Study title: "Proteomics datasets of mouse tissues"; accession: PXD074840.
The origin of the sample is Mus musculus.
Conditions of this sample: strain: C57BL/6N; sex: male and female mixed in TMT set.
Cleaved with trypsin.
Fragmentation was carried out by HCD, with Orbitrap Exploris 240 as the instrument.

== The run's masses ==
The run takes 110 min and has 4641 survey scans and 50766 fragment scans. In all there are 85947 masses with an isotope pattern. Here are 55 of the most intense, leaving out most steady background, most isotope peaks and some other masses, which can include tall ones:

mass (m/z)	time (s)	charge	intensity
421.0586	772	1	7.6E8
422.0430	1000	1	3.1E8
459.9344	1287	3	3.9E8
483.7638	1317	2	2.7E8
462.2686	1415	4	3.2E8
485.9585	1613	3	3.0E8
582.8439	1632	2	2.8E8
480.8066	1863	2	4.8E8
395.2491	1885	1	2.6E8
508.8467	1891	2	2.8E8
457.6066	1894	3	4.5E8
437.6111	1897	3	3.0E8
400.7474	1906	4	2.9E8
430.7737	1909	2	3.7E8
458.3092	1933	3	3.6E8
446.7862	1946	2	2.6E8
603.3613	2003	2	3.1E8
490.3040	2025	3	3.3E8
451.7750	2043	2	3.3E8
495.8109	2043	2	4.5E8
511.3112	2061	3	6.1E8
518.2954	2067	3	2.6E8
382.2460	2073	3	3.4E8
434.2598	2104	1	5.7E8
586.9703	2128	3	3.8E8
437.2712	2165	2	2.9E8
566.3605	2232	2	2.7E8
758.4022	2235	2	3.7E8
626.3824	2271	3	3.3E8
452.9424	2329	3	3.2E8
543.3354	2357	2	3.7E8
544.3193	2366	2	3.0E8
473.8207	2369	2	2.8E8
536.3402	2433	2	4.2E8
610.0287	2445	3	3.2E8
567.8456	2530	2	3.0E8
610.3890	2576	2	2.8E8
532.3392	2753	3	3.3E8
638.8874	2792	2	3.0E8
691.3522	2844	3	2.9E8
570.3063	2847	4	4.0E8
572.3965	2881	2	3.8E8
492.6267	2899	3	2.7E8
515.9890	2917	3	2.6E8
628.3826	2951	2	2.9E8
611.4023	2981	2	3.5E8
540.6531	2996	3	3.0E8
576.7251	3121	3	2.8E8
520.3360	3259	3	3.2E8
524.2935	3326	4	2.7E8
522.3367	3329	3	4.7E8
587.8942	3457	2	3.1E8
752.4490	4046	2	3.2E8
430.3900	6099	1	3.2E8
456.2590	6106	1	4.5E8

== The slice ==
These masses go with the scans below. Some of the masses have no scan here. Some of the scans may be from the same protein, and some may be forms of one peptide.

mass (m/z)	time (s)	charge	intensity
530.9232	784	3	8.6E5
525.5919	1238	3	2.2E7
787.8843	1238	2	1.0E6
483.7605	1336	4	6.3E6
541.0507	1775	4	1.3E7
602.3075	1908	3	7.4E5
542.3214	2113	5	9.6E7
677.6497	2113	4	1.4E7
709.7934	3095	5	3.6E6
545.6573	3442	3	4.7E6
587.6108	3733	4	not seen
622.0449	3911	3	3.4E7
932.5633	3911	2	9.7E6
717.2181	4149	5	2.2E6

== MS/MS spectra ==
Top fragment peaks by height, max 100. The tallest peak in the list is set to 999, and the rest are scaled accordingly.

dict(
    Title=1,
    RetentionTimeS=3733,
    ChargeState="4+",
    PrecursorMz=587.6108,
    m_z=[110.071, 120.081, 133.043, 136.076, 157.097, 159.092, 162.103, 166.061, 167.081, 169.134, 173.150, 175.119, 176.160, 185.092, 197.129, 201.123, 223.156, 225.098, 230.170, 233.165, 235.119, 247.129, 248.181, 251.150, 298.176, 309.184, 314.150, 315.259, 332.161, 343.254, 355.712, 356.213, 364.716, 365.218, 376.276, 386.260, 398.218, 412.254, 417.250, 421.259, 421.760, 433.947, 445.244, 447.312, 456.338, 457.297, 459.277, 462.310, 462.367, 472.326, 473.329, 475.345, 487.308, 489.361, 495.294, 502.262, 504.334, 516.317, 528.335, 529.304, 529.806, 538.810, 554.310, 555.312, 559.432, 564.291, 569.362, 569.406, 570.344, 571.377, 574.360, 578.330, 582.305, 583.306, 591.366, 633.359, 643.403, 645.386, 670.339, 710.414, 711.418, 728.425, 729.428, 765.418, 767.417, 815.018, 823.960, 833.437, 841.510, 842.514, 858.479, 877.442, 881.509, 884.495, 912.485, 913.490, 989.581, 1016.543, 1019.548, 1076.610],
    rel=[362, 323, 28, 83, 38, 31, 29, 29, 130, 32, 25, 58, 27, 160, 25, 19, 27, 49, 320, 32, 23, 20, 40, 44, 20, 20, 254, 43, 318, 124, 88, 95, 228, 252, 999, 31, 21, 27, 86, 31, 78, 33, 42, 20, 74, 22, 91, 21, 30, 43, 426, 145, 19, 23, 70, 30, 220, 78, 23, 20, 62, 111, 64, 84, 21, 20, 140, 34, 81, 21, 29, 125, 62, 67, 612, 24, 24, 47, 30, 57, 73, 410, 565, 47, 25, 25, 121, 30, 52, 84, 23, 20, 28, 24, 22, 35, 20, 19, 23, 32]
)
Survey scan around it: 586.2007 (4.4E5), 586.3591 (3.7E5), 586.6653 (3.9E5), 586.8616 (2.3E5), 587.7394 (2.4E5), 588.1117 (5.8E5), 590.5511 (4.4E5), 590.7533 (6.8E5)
Top candidate: [TMT6plex]-GATPYGGVK[TMT6plex]LEDLIVK[TMT6plex] (0.90)
Annotation: 136.08 = Imm-Y; 230.17 = whole tag; 376.28 = y1+; 459.28 = b3+; 475.35 = y2+; 645.39 = b9++; 815.02 = y11++; 823.96 = b12++; 833.44 = b7+

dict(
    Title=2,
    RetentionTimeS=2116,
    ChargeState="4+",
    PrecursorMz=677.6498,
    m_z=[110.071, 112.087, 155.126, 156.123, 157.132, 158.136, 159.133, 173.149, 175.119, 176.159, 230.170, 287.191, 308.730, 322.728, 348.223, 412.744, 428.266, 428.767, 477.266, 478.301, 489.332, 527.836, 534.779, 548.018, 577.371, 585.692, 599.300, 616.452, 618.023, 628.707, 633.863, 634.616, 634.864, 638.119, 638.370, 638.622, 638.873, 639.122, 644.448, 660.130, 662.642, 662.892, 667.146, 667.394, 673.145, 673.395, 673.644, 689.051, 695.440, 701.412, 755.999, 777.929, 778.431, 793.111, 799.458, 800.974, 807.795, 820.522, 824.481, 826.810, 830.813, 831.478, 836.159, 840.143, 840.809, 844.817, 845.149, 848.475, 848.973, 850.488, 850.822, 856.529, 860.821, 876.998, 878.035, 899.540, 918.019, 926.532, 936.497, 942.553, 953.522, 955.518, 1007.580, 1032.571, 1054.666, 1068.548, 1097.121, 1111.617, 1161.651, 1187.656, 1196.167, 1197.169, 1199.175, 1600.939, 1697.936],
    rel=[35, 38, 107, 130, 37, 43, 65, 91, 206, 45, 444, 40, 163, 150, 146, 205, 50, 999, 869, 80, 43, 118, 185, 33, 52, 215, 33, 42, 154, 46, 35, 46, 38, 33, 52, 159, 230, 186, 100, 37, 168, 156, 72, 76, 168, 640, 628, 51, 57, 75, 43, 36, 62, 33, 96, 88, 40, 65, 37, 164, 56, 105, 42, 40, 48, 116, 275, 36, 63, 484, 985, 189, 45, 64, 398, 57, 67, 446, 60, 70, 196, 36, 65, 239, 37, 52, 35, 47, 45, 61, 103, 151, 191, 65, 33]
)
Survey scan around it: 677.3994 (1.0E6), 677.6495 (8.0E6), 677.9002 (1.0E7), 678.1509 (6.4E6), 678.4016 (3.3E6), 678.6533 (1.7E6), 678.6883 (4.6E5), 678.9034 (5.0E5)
Top candidate: [TMT6plex]-GK[TMT6plex]PDVVVK[TMT6plex]EDEEYK[TMT6plex]R (0.99)
Annotation: 112.09 = Imm-R-NH3; 175.12 = y1+; 230.17 = whole tag; 287.19 = b1+; 322.73 = b2++; 348.22 = y3++; 412.74 = y4++; 428.77 = b4++; 477.27 = y5++; 478.30 = b5++; 527.84 = b6++; 534.78 = y6++; 577.37 = b7++; 585.69 = b10+++; 599.30 = y7++; 616.45 = a2+; 618.02 = y11+++; 628.71 = b11+++; 644.45 = b2+; 673.15 = precursor-H2O++++; 673.40 = precursor-NH3++++; 673.64 = precursor-NH3++++ M+1; 695.44 = y3+; 756.00 = b8++; 777.93 = y8++; 778.43 = y8++ M+1; 807.80 = y14+++; 820.52 = b9++; 824.48 = y4+; 856.53 = b4+; 877.00 = y10++; 878.04 = b10++; 918.02 = y11-NH3++; 926.53 = y11++; 936.50 = y5-NH3+; 942.55 = b11++; 953.52 = y5+; 1032.57 = y13++; 1054.67 = b6+; 1068.55 = y6+

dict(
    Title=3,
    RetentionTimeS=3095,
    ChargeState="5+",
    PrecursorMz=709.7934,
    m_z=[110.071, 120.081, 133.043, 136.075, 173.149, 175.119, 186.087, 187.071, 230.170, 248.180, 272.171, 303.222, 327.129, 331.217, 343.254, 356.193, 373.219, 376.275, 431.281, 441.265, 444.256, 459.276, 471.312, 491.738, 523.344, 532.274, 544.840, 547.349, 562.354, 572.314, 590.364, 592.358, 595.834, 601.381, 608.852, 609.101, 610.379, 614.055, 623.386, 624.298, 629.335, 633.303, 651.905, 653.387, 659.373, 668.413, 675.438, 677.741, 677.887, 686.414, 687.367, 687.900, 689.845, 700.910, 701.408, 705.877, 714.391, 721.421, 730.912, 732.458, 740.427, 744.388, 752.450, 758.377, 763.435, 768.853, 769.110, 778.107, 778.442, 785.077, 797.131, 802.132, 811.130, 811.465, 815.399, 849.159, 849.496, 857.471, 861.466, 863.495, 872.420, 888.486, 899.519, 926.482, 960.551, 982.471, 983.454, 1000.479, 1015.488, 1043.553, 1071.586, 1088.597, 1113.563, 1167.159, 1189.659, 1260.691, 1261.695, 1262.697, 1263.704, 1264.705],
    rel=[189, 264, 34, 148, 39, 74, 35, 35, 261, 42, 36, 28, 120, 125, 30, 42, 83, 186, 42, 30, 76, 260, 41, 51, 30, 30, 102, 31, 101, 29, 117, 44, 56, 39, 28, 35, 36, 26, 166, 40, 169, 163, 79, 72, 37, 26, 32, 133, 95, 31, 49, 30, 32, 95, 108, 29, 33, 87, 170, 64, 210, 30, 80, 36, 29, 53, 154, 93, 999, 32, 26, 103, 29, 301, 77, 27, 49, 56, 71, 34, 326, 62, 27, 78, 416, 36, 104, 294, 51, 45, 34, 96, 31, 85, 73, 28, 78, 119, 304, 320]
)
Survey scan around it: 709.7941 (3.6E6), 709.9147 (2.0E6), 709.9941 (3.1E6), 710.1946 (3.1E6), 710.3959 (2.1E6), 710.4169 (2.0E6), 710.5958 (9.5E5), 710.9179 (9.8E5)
Top candidate: [TMT6plex]-AGIPK[TMT6plex]EEVK[TMT6plex]EVYMGNVIQGGEGQAPTR (0.99)
Annotation: 136.08 = Imm-Y; 175.12 = y1+; 186.09 = int. QG; 187.07 = int. GE; 230.17 = whole tag; 356.19 = y3-NH3+; 373.22 = y3+; 444.26 = y4+; 471.31 = b3+; 491.74 = y10-H2O++; 547.35 = b9+++; 572.31 = y5+; 590.36 = b10+++; 592.36 = b7++; 623.39 = b11+++; 629.34 = y6+; 677.74 = b12+++; 721.42 = b13+++; 740.43 = b14+++; 758.38 = y7+; 778.44 = b15+++; 811.47 = b16+++; 815.40 = y8+; 849.16 = b17+++; 849.50 = b17+++ M+1; 872.42 = y9+; 982.47 = y10-H2O+; 983.45 = y10-NH3+; 1000.48 = y10+; 1113.56 = y11+; 1167.16 = b15++
Probably mixed in: [TMT6plex]-TQPMGLWK[TMT6plex]/2 at m/z 709.91, with 376.28 = y1+; 459.28 = b2+; 562.35 = y2+; 675.44 = y3+; 687.37 = b4+; 732.46 = y4+; 744.39 = b5+; 857.47 = b6+; 863.50 = y5+; 960.55 = y6+; 1043.55 = b7+

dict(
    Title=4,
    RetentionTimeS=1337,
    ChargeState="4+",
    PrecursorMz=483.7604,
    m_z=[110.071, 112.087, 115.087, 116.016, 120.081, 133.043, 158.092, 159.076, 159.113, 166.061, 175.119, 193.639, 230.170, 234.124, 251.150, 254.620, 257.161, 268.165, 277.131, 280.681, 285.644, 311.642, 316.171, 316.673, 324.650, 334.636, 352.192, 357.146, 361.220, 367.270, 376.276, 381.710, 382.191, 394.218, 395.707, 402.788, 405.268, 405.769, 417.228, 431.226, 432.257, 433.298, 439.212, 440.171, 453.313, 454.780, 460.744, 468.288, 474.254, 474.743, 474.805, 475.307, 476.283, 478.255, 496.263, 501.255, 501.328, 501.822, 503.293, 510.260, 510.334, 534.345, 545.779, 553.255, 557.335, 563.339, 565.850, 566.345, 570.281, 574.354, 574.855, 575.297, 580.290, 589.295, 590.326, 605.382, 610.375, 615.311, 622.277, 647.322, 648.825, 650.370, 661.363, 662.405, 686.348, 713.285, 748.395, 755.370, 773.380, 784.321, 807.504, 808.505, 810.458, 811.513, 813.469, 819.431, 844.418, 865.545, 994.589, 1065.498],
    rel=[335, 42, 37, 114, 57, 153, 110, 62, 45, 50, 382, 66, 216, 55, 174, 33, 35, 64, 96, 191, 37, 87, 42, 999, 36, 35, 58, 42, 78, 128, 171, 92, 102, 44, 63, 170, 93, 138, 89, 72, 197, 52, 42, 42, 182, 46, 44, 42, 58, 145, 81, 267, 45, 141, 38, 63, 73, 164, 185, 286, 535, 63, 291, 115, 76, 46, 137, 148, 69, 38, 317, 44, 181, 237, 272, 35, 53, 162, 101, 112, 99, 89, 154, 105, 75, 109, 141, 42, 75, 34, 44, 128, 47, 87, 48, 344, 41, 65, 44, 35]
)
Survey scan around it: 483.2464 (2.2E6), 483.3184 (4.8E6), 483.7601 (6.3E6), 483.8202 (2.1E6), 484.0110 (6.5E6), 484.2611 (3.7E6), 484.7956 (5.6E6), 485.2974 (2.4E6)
Top candidate: IHMGNC[Carbamidomethyl]AENTAK[TMT6plex]K[TMT6plex] (0.99)
Annotation: 110.07 = Imm-H; 133.04 = Imm-C(cam); 230.17 = whole tag; 251.15 = b2+; 277.13 = b5++; 357.15 = b6++; 367.27 = y2++; 376.28 = y1+; 382.19 = b3+; 402.79 = y3++; 439.21 = b4+; 440.17 = int. HMGN; 453.31 = y4++; 501.33 = y5-H2O++; 501.82 = y5-NH3++; 510.33 = y5++; 553.26 = b5+; 565.85 = y6-H2O++; 566.35 = y6-NH3++; 574.86 = y6++; 610.38 = y7++; 713.29 = b6+; 784.32 = b7+

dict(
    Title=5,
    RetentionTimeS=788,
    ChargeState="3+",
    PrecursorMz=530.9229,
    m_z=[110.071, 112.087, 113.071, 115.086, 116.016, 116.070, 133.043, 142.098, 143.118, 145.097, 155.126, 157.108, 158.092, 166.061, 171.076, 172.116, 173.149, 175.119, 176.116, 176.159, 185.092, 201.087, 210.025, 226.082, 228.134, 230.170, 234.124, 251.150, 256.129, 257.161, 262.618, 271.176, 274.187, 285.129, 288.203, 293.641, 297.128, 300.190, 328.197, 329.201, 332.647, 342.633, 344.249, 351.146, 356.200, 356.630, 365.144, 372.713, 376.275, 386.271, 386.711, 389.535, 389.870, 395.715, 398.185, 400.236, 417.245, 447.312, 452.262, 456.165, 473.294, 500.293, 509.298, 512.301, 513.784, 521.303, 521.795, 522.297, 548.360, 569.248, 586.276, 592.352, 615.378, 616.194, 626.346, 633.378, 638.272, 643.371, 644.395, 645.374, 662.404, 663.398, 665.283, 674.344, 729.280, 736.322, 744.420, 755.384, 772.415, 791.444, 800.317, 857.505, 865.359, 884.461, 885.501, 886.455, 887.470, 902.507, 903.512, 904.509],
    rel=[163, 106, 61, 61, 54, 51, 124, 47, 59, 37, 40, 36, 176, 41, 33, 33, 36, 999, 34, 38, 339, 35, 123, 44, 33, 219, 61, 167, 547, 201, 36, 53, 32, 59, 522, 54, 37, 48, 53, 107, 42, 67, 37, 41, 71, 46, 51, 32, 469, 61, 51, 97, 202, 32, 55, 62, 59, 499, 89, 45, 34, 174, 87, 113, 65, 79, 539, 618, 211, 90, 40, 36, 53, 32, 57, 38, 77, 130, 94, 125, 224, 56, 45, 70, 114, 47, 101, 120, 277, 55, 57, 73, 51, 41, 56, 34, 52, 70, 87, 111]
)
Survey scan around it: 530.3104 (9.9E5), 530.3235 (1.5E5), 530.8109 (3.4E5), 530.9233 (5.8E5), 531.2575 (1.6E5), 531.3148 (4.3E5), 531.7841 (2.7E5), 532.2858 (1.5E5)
Top candidate: IHM[Oxidation]GNC[Carbamidomethyl]AENTAK[TMT6plex] (0.99)
Annotation: 110.07 = Imm-H; 133.04 = Imm-C(cam); 230.17 = whole tag; 251.15 = b2+; 285.13 = b5++; 356.63 = b6-NH3++; 365.14 = b6++; 376.28 = y1+; 398.19 = b3+; 447.31 = y2+; 456.17 = int. HM[Oxidation]GN; 548.36 = y3+; 569.25 = b5+; 644.40 = y4-H2O+; 645.37 = y4-NH3+; 662.40 = y4+; 665.28 = b6-CH4SO+; 729.28 = b6+; 736.32 = b7-CH4SO+; 791.44 = y5+; 800.32 = b7+; 865.36 = b8-CH4SO+

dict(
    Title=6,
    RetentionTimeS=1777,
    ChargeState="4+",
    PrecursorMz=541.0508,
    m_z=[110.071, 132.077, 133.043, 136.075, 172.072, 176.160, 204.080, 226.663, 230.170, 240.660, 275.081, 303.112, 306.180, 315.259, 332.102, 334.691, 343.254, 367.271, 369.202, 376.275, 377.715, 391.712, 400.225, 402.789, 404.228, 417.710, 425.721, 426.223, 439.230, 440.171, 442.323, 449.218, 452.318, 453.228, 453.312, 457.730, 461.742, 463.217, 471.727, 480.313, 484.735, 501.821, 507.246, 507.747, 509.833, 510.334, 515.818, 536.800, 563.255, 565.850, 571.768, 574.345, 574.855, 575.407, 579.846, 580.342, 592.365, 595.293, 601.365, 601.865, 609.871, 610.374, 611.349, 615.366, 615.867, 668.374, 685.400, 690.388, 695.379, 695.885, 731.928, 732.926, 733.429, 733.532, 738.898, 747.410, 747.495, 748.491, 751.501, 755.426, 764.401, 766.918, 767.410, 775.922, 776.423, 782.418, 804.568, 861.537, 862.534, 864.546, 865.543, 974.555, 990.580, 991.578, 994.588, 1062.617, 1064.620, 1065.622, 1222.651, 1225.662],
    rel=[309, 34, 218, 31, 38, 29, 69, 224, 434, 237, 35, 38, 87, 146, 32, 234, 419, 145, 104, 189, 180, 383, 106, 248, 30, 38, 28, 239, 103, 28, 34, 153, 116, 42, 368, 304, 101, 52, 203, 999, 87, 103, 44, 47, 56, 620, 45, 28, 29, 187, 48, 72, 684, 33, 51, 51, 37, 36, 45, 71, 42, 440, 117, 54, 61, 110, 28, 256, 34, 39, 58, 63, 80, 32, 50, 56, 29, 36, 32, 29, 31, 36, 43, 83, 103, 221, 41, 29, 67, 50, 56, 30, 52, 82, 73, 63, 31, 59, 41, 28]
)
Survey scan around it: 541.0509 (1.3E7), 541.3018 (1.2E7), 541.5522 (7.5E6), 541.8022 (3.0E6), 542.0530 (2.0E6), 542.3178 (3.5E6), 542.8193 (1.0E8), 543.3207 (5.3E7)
Against scan 4, this peptide measures about 229.16 Da heavier. Shared peaks include that scan's y1+, y2++, y3++, y4++, y5++, y6++ and y7++. Moved by the same mass, divided by the ion's charge: scan 4's b2+ to 480.31, b3+ to 611.35, b4+ to 668.37, b5+ to 782.42, b5++ to 391.71.
Top candidate: [TMT6plex]-IHMGNC[Carbamidomethyl]AENTAK[TMT6plex]K[TMT6plex] (0.99)
Annotation: 110.07 = Imm-H; 133.04 = Imm-C(cam); 172.07 = int. GN; 230.17 = whole tag; 240.66 = b2++; 275.08 = int. NC[Carbamidomethyl]; 303.11 = int. MGN; 306.18 = b3++; 315.26 = a1+; 332.10 = int. GNC[Carbamidomethyl]; 334.69 = b4++; 343.25 = b1+; 367.27 = y2++; 376.28 = y1+; 391.71 = b5++; 402.79 = y3++; 440.17 = int. HMGN; 452.32 = a2+; 453.31 = y4++; 463.22 = b6-NH3++; 471.73 = b6++; 480.31 = b2+; 501.82 = y5-NH3++; 507.25 = b7++; 507.75 = b7++ M+1; 510.33 = y5++; 563.26 = b8-NH3++; 565.85 = y6-H2O++; 571.77 = b8++; 574.86 = y6++; 601.37 = y7-H2O++; 601.87 = y7-NH3++; 610.37 = y7++; 611.35 = b3+; 668.37 = b4+; 690.39 = y8++; 733.53 = y2+; 738.90 = y9-NH3++; 747.41 = y9++; 764.40 = b5-H2O+; 766.92 = y10-H2O++; 767.41 = y10-NH3++; 775.92 = y10++; 776.42 = y10++ M+1; 782.42 = b5+; 804.57 = y3+

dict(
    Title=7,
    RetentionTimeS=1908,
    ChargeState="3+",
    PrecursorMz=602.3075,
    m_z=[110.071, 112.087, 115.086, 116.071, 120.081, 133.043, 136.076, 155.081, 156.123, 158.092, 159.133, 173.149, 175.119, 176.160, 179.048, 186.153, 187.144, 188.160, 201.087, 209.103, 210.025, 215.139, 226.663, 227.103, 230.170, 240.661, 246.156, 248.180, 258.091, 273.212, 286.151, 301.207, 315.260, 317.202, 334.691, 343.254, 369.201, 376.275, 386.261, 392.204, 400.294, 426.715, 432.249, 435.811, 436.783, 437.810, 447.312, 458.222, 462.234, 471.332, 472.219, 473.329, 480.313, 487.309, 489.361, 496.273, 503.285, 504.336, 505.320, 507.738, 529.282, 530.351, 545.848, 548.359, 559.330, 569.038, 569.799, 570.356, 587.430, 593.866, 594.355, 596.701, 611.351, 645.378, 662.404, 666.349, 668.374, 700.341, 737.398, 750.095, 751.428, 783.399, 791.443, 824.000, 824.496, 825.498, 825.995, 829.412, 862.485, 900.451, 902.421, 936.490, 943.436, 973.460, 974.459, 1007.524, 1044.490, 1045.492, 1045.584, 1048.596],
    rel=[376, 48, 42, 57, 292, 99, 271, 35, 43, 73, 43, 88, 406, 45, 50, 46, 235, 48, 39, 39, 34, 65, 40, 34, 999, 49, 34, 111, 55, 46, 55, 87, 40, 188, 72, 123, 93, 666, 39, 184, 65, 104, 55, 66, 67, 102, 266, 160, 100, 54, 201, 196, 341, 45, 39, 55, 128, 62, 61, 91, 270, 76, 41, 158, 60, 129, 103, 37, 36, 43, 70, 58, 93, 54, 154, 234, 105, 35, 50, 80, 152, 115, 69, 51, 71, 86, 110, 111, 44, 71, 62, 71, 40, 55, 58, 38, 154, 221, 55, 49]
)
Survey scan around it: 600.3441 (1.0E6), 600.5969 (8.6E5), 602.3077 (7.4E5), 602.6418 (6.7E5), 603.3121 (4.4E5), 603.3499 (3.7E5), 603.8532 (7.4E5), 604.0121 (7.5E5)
Relative to scan 5, the neutral mass is about 214.15 Da heavier. Recurring here: scan 5's y1+, y2+, y3+, y4+ and y5+. Moved by the same mass, divided by the ion's charge: scan 5's b5+ to 783.40, b5++ to 392.20, b6+ to 943.44, b6++ to 472.22.
Top candidate: [TMT6plex]-IHMGN[Deamidated]C[Carbamidomethyl]AENTAK[TMT6plex] (0.99)
Annotation: 110.07 = Imm-H; 133.04 = Imm-C(cam); 230.17 = whole tag; 240.66 = b2++; 315.26 = a1+; 334.69 = b4++; 343.25 = b1+; 376.28 = y1+; 392.20 = b5++; 447.31 = y2+; 472.22 = b6++; 480.31 = b2+; 507.74 = b7++; 530.35 = y3-H2O+; 548.36 = y3+; 611.35 = b3+; 645.38 = y4-NH3+; 662.40 = y4+; 668.37 = b4+; 783.40 = b5+; 791.44 = y5+; 862.49 = y6+; 943.44 = b6+

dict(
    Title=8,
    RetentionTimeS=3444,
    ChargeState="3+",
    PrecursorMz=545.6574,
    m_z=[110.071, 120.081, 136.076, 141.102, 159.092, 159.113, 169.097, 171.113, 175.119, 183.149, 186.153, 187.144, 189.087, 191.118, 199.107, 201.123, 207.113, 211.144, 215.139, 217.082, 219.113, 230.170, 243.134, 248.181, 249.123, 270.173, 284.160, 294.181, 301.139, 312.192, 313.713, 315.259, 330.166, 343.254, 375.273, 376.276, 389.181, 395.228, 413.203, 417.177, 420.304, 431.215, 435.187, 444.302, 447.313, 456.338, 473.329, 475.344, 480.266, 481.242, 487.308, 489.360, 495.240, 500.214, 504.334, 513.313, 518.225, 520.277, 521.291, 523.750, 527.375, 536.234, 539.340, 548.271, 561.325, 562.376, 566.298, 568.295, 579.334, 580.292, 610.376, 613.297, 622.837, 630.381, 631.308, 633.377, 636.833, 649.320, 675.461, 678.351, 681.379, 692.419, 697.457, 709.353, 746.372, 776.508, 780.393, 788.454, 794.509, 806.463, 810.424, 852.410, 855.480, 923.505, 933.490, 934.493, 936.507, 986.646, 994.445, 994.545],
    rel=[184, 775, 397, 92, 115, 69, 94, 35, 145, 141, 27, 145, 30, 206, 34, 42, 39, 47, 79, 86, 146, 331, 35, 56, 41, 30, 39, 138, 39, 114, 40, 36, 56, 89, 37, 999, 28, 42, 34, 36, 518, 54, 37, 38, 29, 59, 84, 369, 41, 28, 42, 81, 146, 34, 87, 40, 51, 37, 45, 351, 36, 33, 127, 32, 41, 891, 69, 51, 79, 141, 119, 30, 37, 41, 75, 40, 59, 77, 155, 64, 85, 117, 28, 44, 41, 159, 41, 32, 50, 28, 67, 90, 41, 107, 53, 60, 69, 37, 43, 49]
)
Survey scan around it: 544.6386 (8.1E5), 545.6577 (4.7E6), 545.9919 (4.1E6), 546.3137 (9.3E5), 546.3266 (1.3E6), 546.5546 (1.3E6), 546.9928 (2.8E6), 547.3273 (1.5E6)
Top candidate: FASEITPITISVK[TMT6plex] (0.99)
Annotation: 120.08 = Imm-F; 191.12 = a2+; 219.11 = b2+; 230.17 = whole tag; 294.18 = int. ITP-H2O; 312.19 = int. ITP; 330.17 = int. SEI; 376.28 = y1+; 417.18 = b4-H2O+; 431.22 = int. SEIT; 435.19 = b4+; 475.34 = y2+; 520.28 = a5+; 548.27 = b5+; 562.38 = y3+; 631.31 = b6-H2O+; 649.32 = b6+; 675.46 = y4+; 746.37 = b7+; 776.51 = y5+; 986.65 = y7+

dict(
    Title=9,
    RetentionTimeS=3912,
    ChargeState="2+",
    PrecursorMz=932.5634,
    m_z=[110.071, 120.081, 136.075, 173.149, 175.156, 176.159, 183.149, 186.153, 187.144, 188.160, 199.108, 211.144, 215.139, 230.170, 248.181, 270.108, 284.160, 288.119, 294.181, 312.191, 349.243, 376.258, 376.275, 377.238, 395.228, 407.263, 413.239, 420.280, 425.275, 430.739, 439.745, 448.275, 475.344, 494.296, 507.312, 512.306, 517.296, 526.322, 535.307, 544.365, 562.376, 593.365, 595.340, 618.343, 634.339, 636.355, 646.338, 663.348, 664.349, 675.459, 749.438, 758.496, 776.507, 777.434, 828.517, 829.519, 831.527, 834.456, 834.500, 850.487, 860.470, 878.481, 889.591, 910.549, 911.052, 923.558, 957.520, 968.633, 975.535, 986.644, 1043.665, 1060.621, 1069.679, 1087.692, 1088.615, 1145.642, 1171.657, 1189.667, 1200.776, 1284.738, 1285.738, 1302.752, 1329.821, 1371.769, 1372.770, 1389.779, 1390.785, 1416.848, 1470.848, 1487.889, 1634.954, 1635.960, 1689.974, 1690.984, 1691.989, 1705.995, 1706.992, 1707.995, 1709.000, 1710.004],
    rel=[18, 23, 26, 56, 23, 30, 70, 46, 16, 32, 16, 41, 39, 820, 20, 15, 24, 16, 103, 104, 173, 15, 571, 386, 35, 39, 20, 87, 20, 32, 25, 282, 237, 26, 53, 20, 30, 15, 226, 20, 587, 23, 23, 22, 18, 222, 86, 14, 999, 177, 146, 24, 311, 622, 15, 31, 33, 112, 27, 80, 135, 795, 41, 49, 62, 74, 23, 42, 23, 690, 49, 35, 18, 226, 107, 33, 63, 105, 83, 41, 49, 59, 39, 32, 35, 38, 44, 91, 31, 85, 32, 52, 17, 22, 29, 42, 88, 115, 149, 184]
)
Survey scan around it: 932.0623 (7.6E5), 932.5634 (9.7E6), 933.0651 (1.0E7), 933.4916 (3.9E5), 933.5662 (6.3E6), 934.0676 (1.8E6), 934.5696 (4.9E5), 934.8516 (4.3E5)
Relative to scan 8, the neutral mass is about 229.16 Da heavier. Shared peaks include scan 8's y1+, y2+, y3+, y4+, y5+ and y7+. Shifted by that mass: scan 8's b2+ to 448.28, b4+ to 664.35, b5+ to 777.43, b6+ to 878.48, b7+ to 975.54.
Top candidate: [TMT6plex]-FASEITPITISVK[TMT6plex] (0.99)
Annotation: 120.08 = Imm-F; 183.15 = int. PI-CO; 187.14 = int. IT-CO; 199.11 = int. TP; 211.14 = int. PI; 215.14 = int. IT; 230.17 = whole tag; 270.11 = int. ASE-H2O; 288.12 = int. ASE; 294.18 = int. ITP-H2O; 312.19 = int. ITP; 349.24 = a1+; 376.28 = y1+; 377.24 = b1+; 413.24 = int. TPIT; 420.28 = a2+; 425.28 = int. ITPI; 448.28 = b2+; 475.34 = y2+; 507.31 = a3+; 512.31 = int. PITIS; 517.30 = b3-H2O+; 535.31 = b3+; 544.37 = y3-H2O+; 562.38 = y3+; 636.36 = a4+; 646.34 = b4-H2O+; 664.35 = b4+; 675.46 = y4+; 749.44 = a5+; 758.50 = y5-H2O+; 776.51 = y5+; 777.43 = b5+; 850.49 = a6+; 860.47 = b6-H2O+; 878.48 = b6+; 889.59 = y6+; 923.56 = precursor-H2O++; 957.52 = b7-H2O+; 968.63 = y7-H2O+; 975.54 = b7+; 986.64 = y7+; 1060.62 = a8+; 1069.68 = y8-H2O+; 1087.69 = y8+; 1088.62 = b8+; 1171.66 = b9-H2O+; 1189.67 = b9+; 1200.78 = y9+; 1284.74 = b10-H2O+; 1285.74 = b10-H2O+ M+1; 1302.75 = b10+; 1329.82 = y10+; 1371.77 = b11-H2O+; 1372.77 = b11-H2O+ M+1; 1389.78 = b11+; 1390.79 = b11+ M+1; 1416.85 = y11+; 1470.85 = b12-H2O+; 1487.89 = y12+

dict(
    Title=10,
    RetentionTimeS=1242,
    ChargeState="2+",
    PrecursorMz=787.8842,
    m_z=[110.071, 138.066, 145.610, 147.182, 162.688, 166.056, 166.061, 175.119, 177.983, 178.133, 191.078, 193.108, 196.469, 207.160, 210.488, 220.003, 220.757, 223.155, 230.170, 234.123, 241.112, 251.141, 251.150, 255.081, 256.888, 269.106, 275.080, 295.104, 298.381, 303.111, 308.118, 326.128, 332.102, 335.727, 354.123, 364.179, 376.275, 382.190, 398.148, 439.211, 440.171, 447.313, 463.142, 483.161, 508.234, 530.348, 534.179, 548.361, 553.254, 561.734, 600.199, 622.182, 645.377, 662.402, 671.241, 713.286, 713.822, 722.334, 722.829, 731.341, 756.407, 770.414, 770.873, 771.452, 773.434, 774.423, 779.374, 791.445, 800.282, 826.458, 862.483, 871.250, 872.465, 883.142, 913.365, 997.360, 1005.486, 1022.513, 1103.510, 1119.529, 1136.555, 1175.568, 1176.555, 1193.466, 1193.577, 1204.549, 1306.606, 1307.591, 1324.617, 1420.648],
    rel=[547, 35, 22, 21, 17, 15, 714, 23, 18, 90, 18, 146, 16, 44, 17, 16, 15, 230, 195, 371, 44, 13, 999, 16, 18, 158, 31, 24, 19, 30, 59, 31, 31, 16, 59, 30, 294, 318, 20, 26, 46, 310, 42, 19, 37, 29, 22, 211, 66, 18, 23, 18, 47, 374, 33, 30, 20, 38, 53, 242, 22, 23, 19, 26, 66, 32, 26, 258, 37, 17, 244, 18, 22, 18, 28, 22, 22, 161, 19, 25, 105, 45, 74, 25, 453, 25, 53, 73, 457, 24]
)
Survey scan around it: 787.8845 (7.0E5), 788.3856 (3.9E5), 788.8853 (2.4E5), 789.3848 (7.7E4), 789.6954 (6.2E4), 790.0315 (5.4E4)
Relative to scan 5, the neutral mass is about 15.99 Da lighter. Recurring here: that scan's b2+, y1+, y2+, y3+, y4+ and y5+. Moved by the same mass: scan 5's b3+ to 382.19, b5+ to 553.25, b6+ to 713.29.
Top candidate: IHMGNC[Carbamidomethyl]AENTAK[TMT6plex] (0.99)
Annotation: 110.07 = Imm-H; 223.16 = a2+; 230.17 = whole tag; 241.11 = int. HM-CO; 251.15 = b2+; 269.11 = int. HM; 275.08 = int. NC[Carbamidomethyl]; 303.11 = int. MGN; 326.13 = int. HMG; 332.10 = int. GNC[Carbamidomethyl]; 364.18 = b3-H2O+; 376.28 = y1+; 382.19 = b3+; 439.21 = b4+; 440.17 = int. HMGN; 447.31 = y2+; 463.14 = int. MGNC[Carbamidomethyl]; 530.35 = y3-H2O+; 548.36 = y3+; 553.25 = b5+; 645.38 = y4-NH3+; 662.40 = y4+; 713.29 = b6+; 722.33 = y11-H2O++; 722.83 = y11-NH3++; 731.34 = y11++; 773.43 = y5-H2O+; 774.42 = y5-NH3+; 779.37 = precursor-NH3++; 791.45 = y5+; 862.48 = y6+; 913.37 = b8+; 1005.49 = y7-NH3+; 1022.51 = y7+; 1119.53 = y8-NH3+; 1136.56 = y8+; 1175.57 = y9-H2O+; 1176.56 = y9-NH3+; 1193.58 = y9+; 1306.61 = y10-H2O+; 1307.59 = y10-NH3+; 1324.62 = y10+

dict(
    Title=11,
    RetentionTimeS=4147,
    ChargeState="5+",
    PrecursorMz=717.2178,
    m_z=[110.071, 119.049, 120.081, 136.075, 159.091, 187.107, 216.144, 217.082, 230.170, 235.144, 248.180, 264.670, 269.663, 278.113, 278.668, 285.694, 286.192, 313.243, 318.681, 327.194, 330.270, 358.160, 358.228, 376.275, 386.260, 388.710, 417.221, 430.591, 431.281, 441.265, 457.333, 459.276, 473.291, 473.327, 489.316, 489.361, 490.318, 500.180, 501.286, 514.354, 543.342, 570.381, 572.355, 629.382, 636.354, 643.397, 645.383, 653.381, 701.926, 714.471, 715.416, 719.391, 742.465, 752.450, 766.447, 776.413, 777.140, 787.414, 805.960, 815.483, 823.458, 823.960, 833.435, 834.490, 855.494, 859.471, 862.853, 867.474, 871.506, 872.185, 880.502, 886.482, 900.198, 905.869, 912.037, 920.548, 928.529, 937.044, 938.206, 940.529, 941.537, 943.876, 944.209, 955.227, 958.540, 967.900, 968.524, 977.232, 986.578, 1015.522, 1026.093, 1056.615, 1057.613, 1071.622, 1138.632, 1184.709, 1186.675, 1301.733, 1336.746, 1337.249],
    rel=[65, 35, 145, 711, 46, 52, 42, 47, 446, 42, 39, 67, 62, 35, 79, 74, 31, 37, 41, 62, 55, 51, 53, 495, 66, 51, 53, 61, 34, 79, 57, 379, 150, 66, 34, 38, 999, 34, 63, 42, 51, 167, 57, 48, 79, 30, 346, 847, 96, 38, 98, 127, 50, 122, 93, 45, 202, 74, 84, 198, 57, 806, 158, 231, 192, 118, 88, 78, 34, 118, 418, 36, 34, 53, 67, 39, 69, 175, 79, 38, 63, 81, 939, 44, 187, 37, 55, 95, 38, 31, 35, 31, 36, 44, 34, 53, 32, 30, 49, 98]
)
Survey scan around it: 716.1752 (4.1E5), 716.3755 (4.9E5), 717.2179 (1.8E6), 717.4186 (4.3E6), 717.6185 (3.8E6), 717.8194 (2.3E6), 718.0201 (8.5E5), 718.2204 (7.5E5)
Relative to scan 1, the neutral mass is about 1234.64 Da heavier. Recurring here: that scan's b3+, b7+, b9++, b12++ and y1+.
Top candidate: [TMT6plex]-GATPYGGVK[TMT6plex]LEDLIVK[TMT6plex]DGLTDVYNK[TMT6plex] (0.99)
Annotation: 136.08 = Imm-Y; 217.08 = int. TD; 230.17 = whole tag; 278.11 = int. YN; 318.68 = y3-NH3++; 327.19 = y3++; 358.16 = int. LED; 358.23 = b2+; 376.28 = y1+; 431.28 = a3+; 441.27 = b3-H2O+; 457.33 = int. VK[TMT6plex]; 459.28 = b3+; 473.29 = y2-NH3+; 490.32 = y2+; 514.35 = int. GVK[TMT6plex]; 629.38 = int. VK[TMT6plex]DG; 636.35 = y3-NH3+; 643.40 = int. K[TMT6plex]DGL; 645.38 = b9++; 653.38 = y3+; 701.93 = b10++; 715.42 = int. K[TMT6plex]LED; 719.39 = b5+; 752.45 = y4+; 766.45 = b11++; 776.41 = b6+; 777.14 = b16+++; 805.96 = y10++; 815.48 = b17+++; 823.96 = b12++; 833.44 = b7+; 834.49 = b18+++; 855.49 = y11++; 867.47 = y5+; 872.19 = b19+++; 880.50 = b13++; 905.87 = b20+++; 912.04 = y12++; 928.53 = b14-NH3++; 937.04 = b14++; 944.21 = b21+++; 955.23 = y20+++; 968.52 = y6+; 977.23 = b22+++; 986.58 = b15++; 1026.09 = y14++; 1138.63 = y8+

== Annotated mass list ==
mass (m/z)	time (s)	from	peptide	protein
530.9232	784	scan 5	IHM[Oxidation]GNC[Carbamidomethyl]AENTAK[TMT6plex]	Acat1
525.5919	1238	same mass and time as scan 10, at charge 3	IHMGNC[Carbamidomethyl]AENTAK[TMT6plex]	Acat1
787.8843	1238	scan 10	IHMGNC[Carbamidomethyl]AENTAK[TMT6plex]	Acat1
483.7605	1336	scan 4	IHMGNC[Carbamidomethyl]AENTAK[TMT6plex]K[TMT6plex]	Acat1
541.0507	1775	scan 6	[TMT6plex]-IHMGNC[Carbamidomethyl]AENTAK[TMT6plex]K[TMT6plex]	Acat1
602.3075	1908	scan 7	[TMT6plex]-IHMGN[Deamidated]C[Carbamidomethyl]AENTAK[TMT6plex]	Acat1
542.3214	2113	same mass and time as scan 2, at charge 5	[TMT6plex]-GK[TMT6plex]PDVVVK[TMT6plex]EDEEYK[TMT6plex]R	Acat1
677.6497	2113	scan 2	[TMT6plex]-GK[TMT6plex]PDVVVK[TMT6plex]EDEEYK[TMT6plex]R	Acat1
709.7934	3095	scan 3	[TMT6plex]-AGIPK[TMT6plex]EEVK[TMT6plex]EVYMGNVIQGGEGQAPTR	Acat1
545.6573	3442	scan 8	FASEITPITISVK[TMT6plex]	Acat1
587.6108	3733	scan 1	[TMT6plex]-GATPYGGVK[TMT6plex]LEDLIVK[TMT6plex]	Acat1
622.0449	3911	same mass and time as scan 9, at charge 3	[TMT6plex]-FASEITPITISVK[TMT6plex]	Acat1
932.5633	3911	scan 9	[TMT6plex]-FASEITPITISVK[TMT6plex]	Acat1
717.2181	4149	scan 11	[TMT6plex]-GATPYGGVK[TMT6plex]LEDLIVK[TMT6plex]DGLTDVYNK[TMT6plex]	Acat1

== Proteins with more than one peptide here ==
- Scans 1, 2, 3, 4, 5, 6, 7, 8, 9, 10 and 11: 7 peptides of Acetyl-CoA acetyltransferase, mitochondrial (Acat1, Q8QZT1). These scans cover residues 76-102, 163-200 and 228-255 of its 424 residues.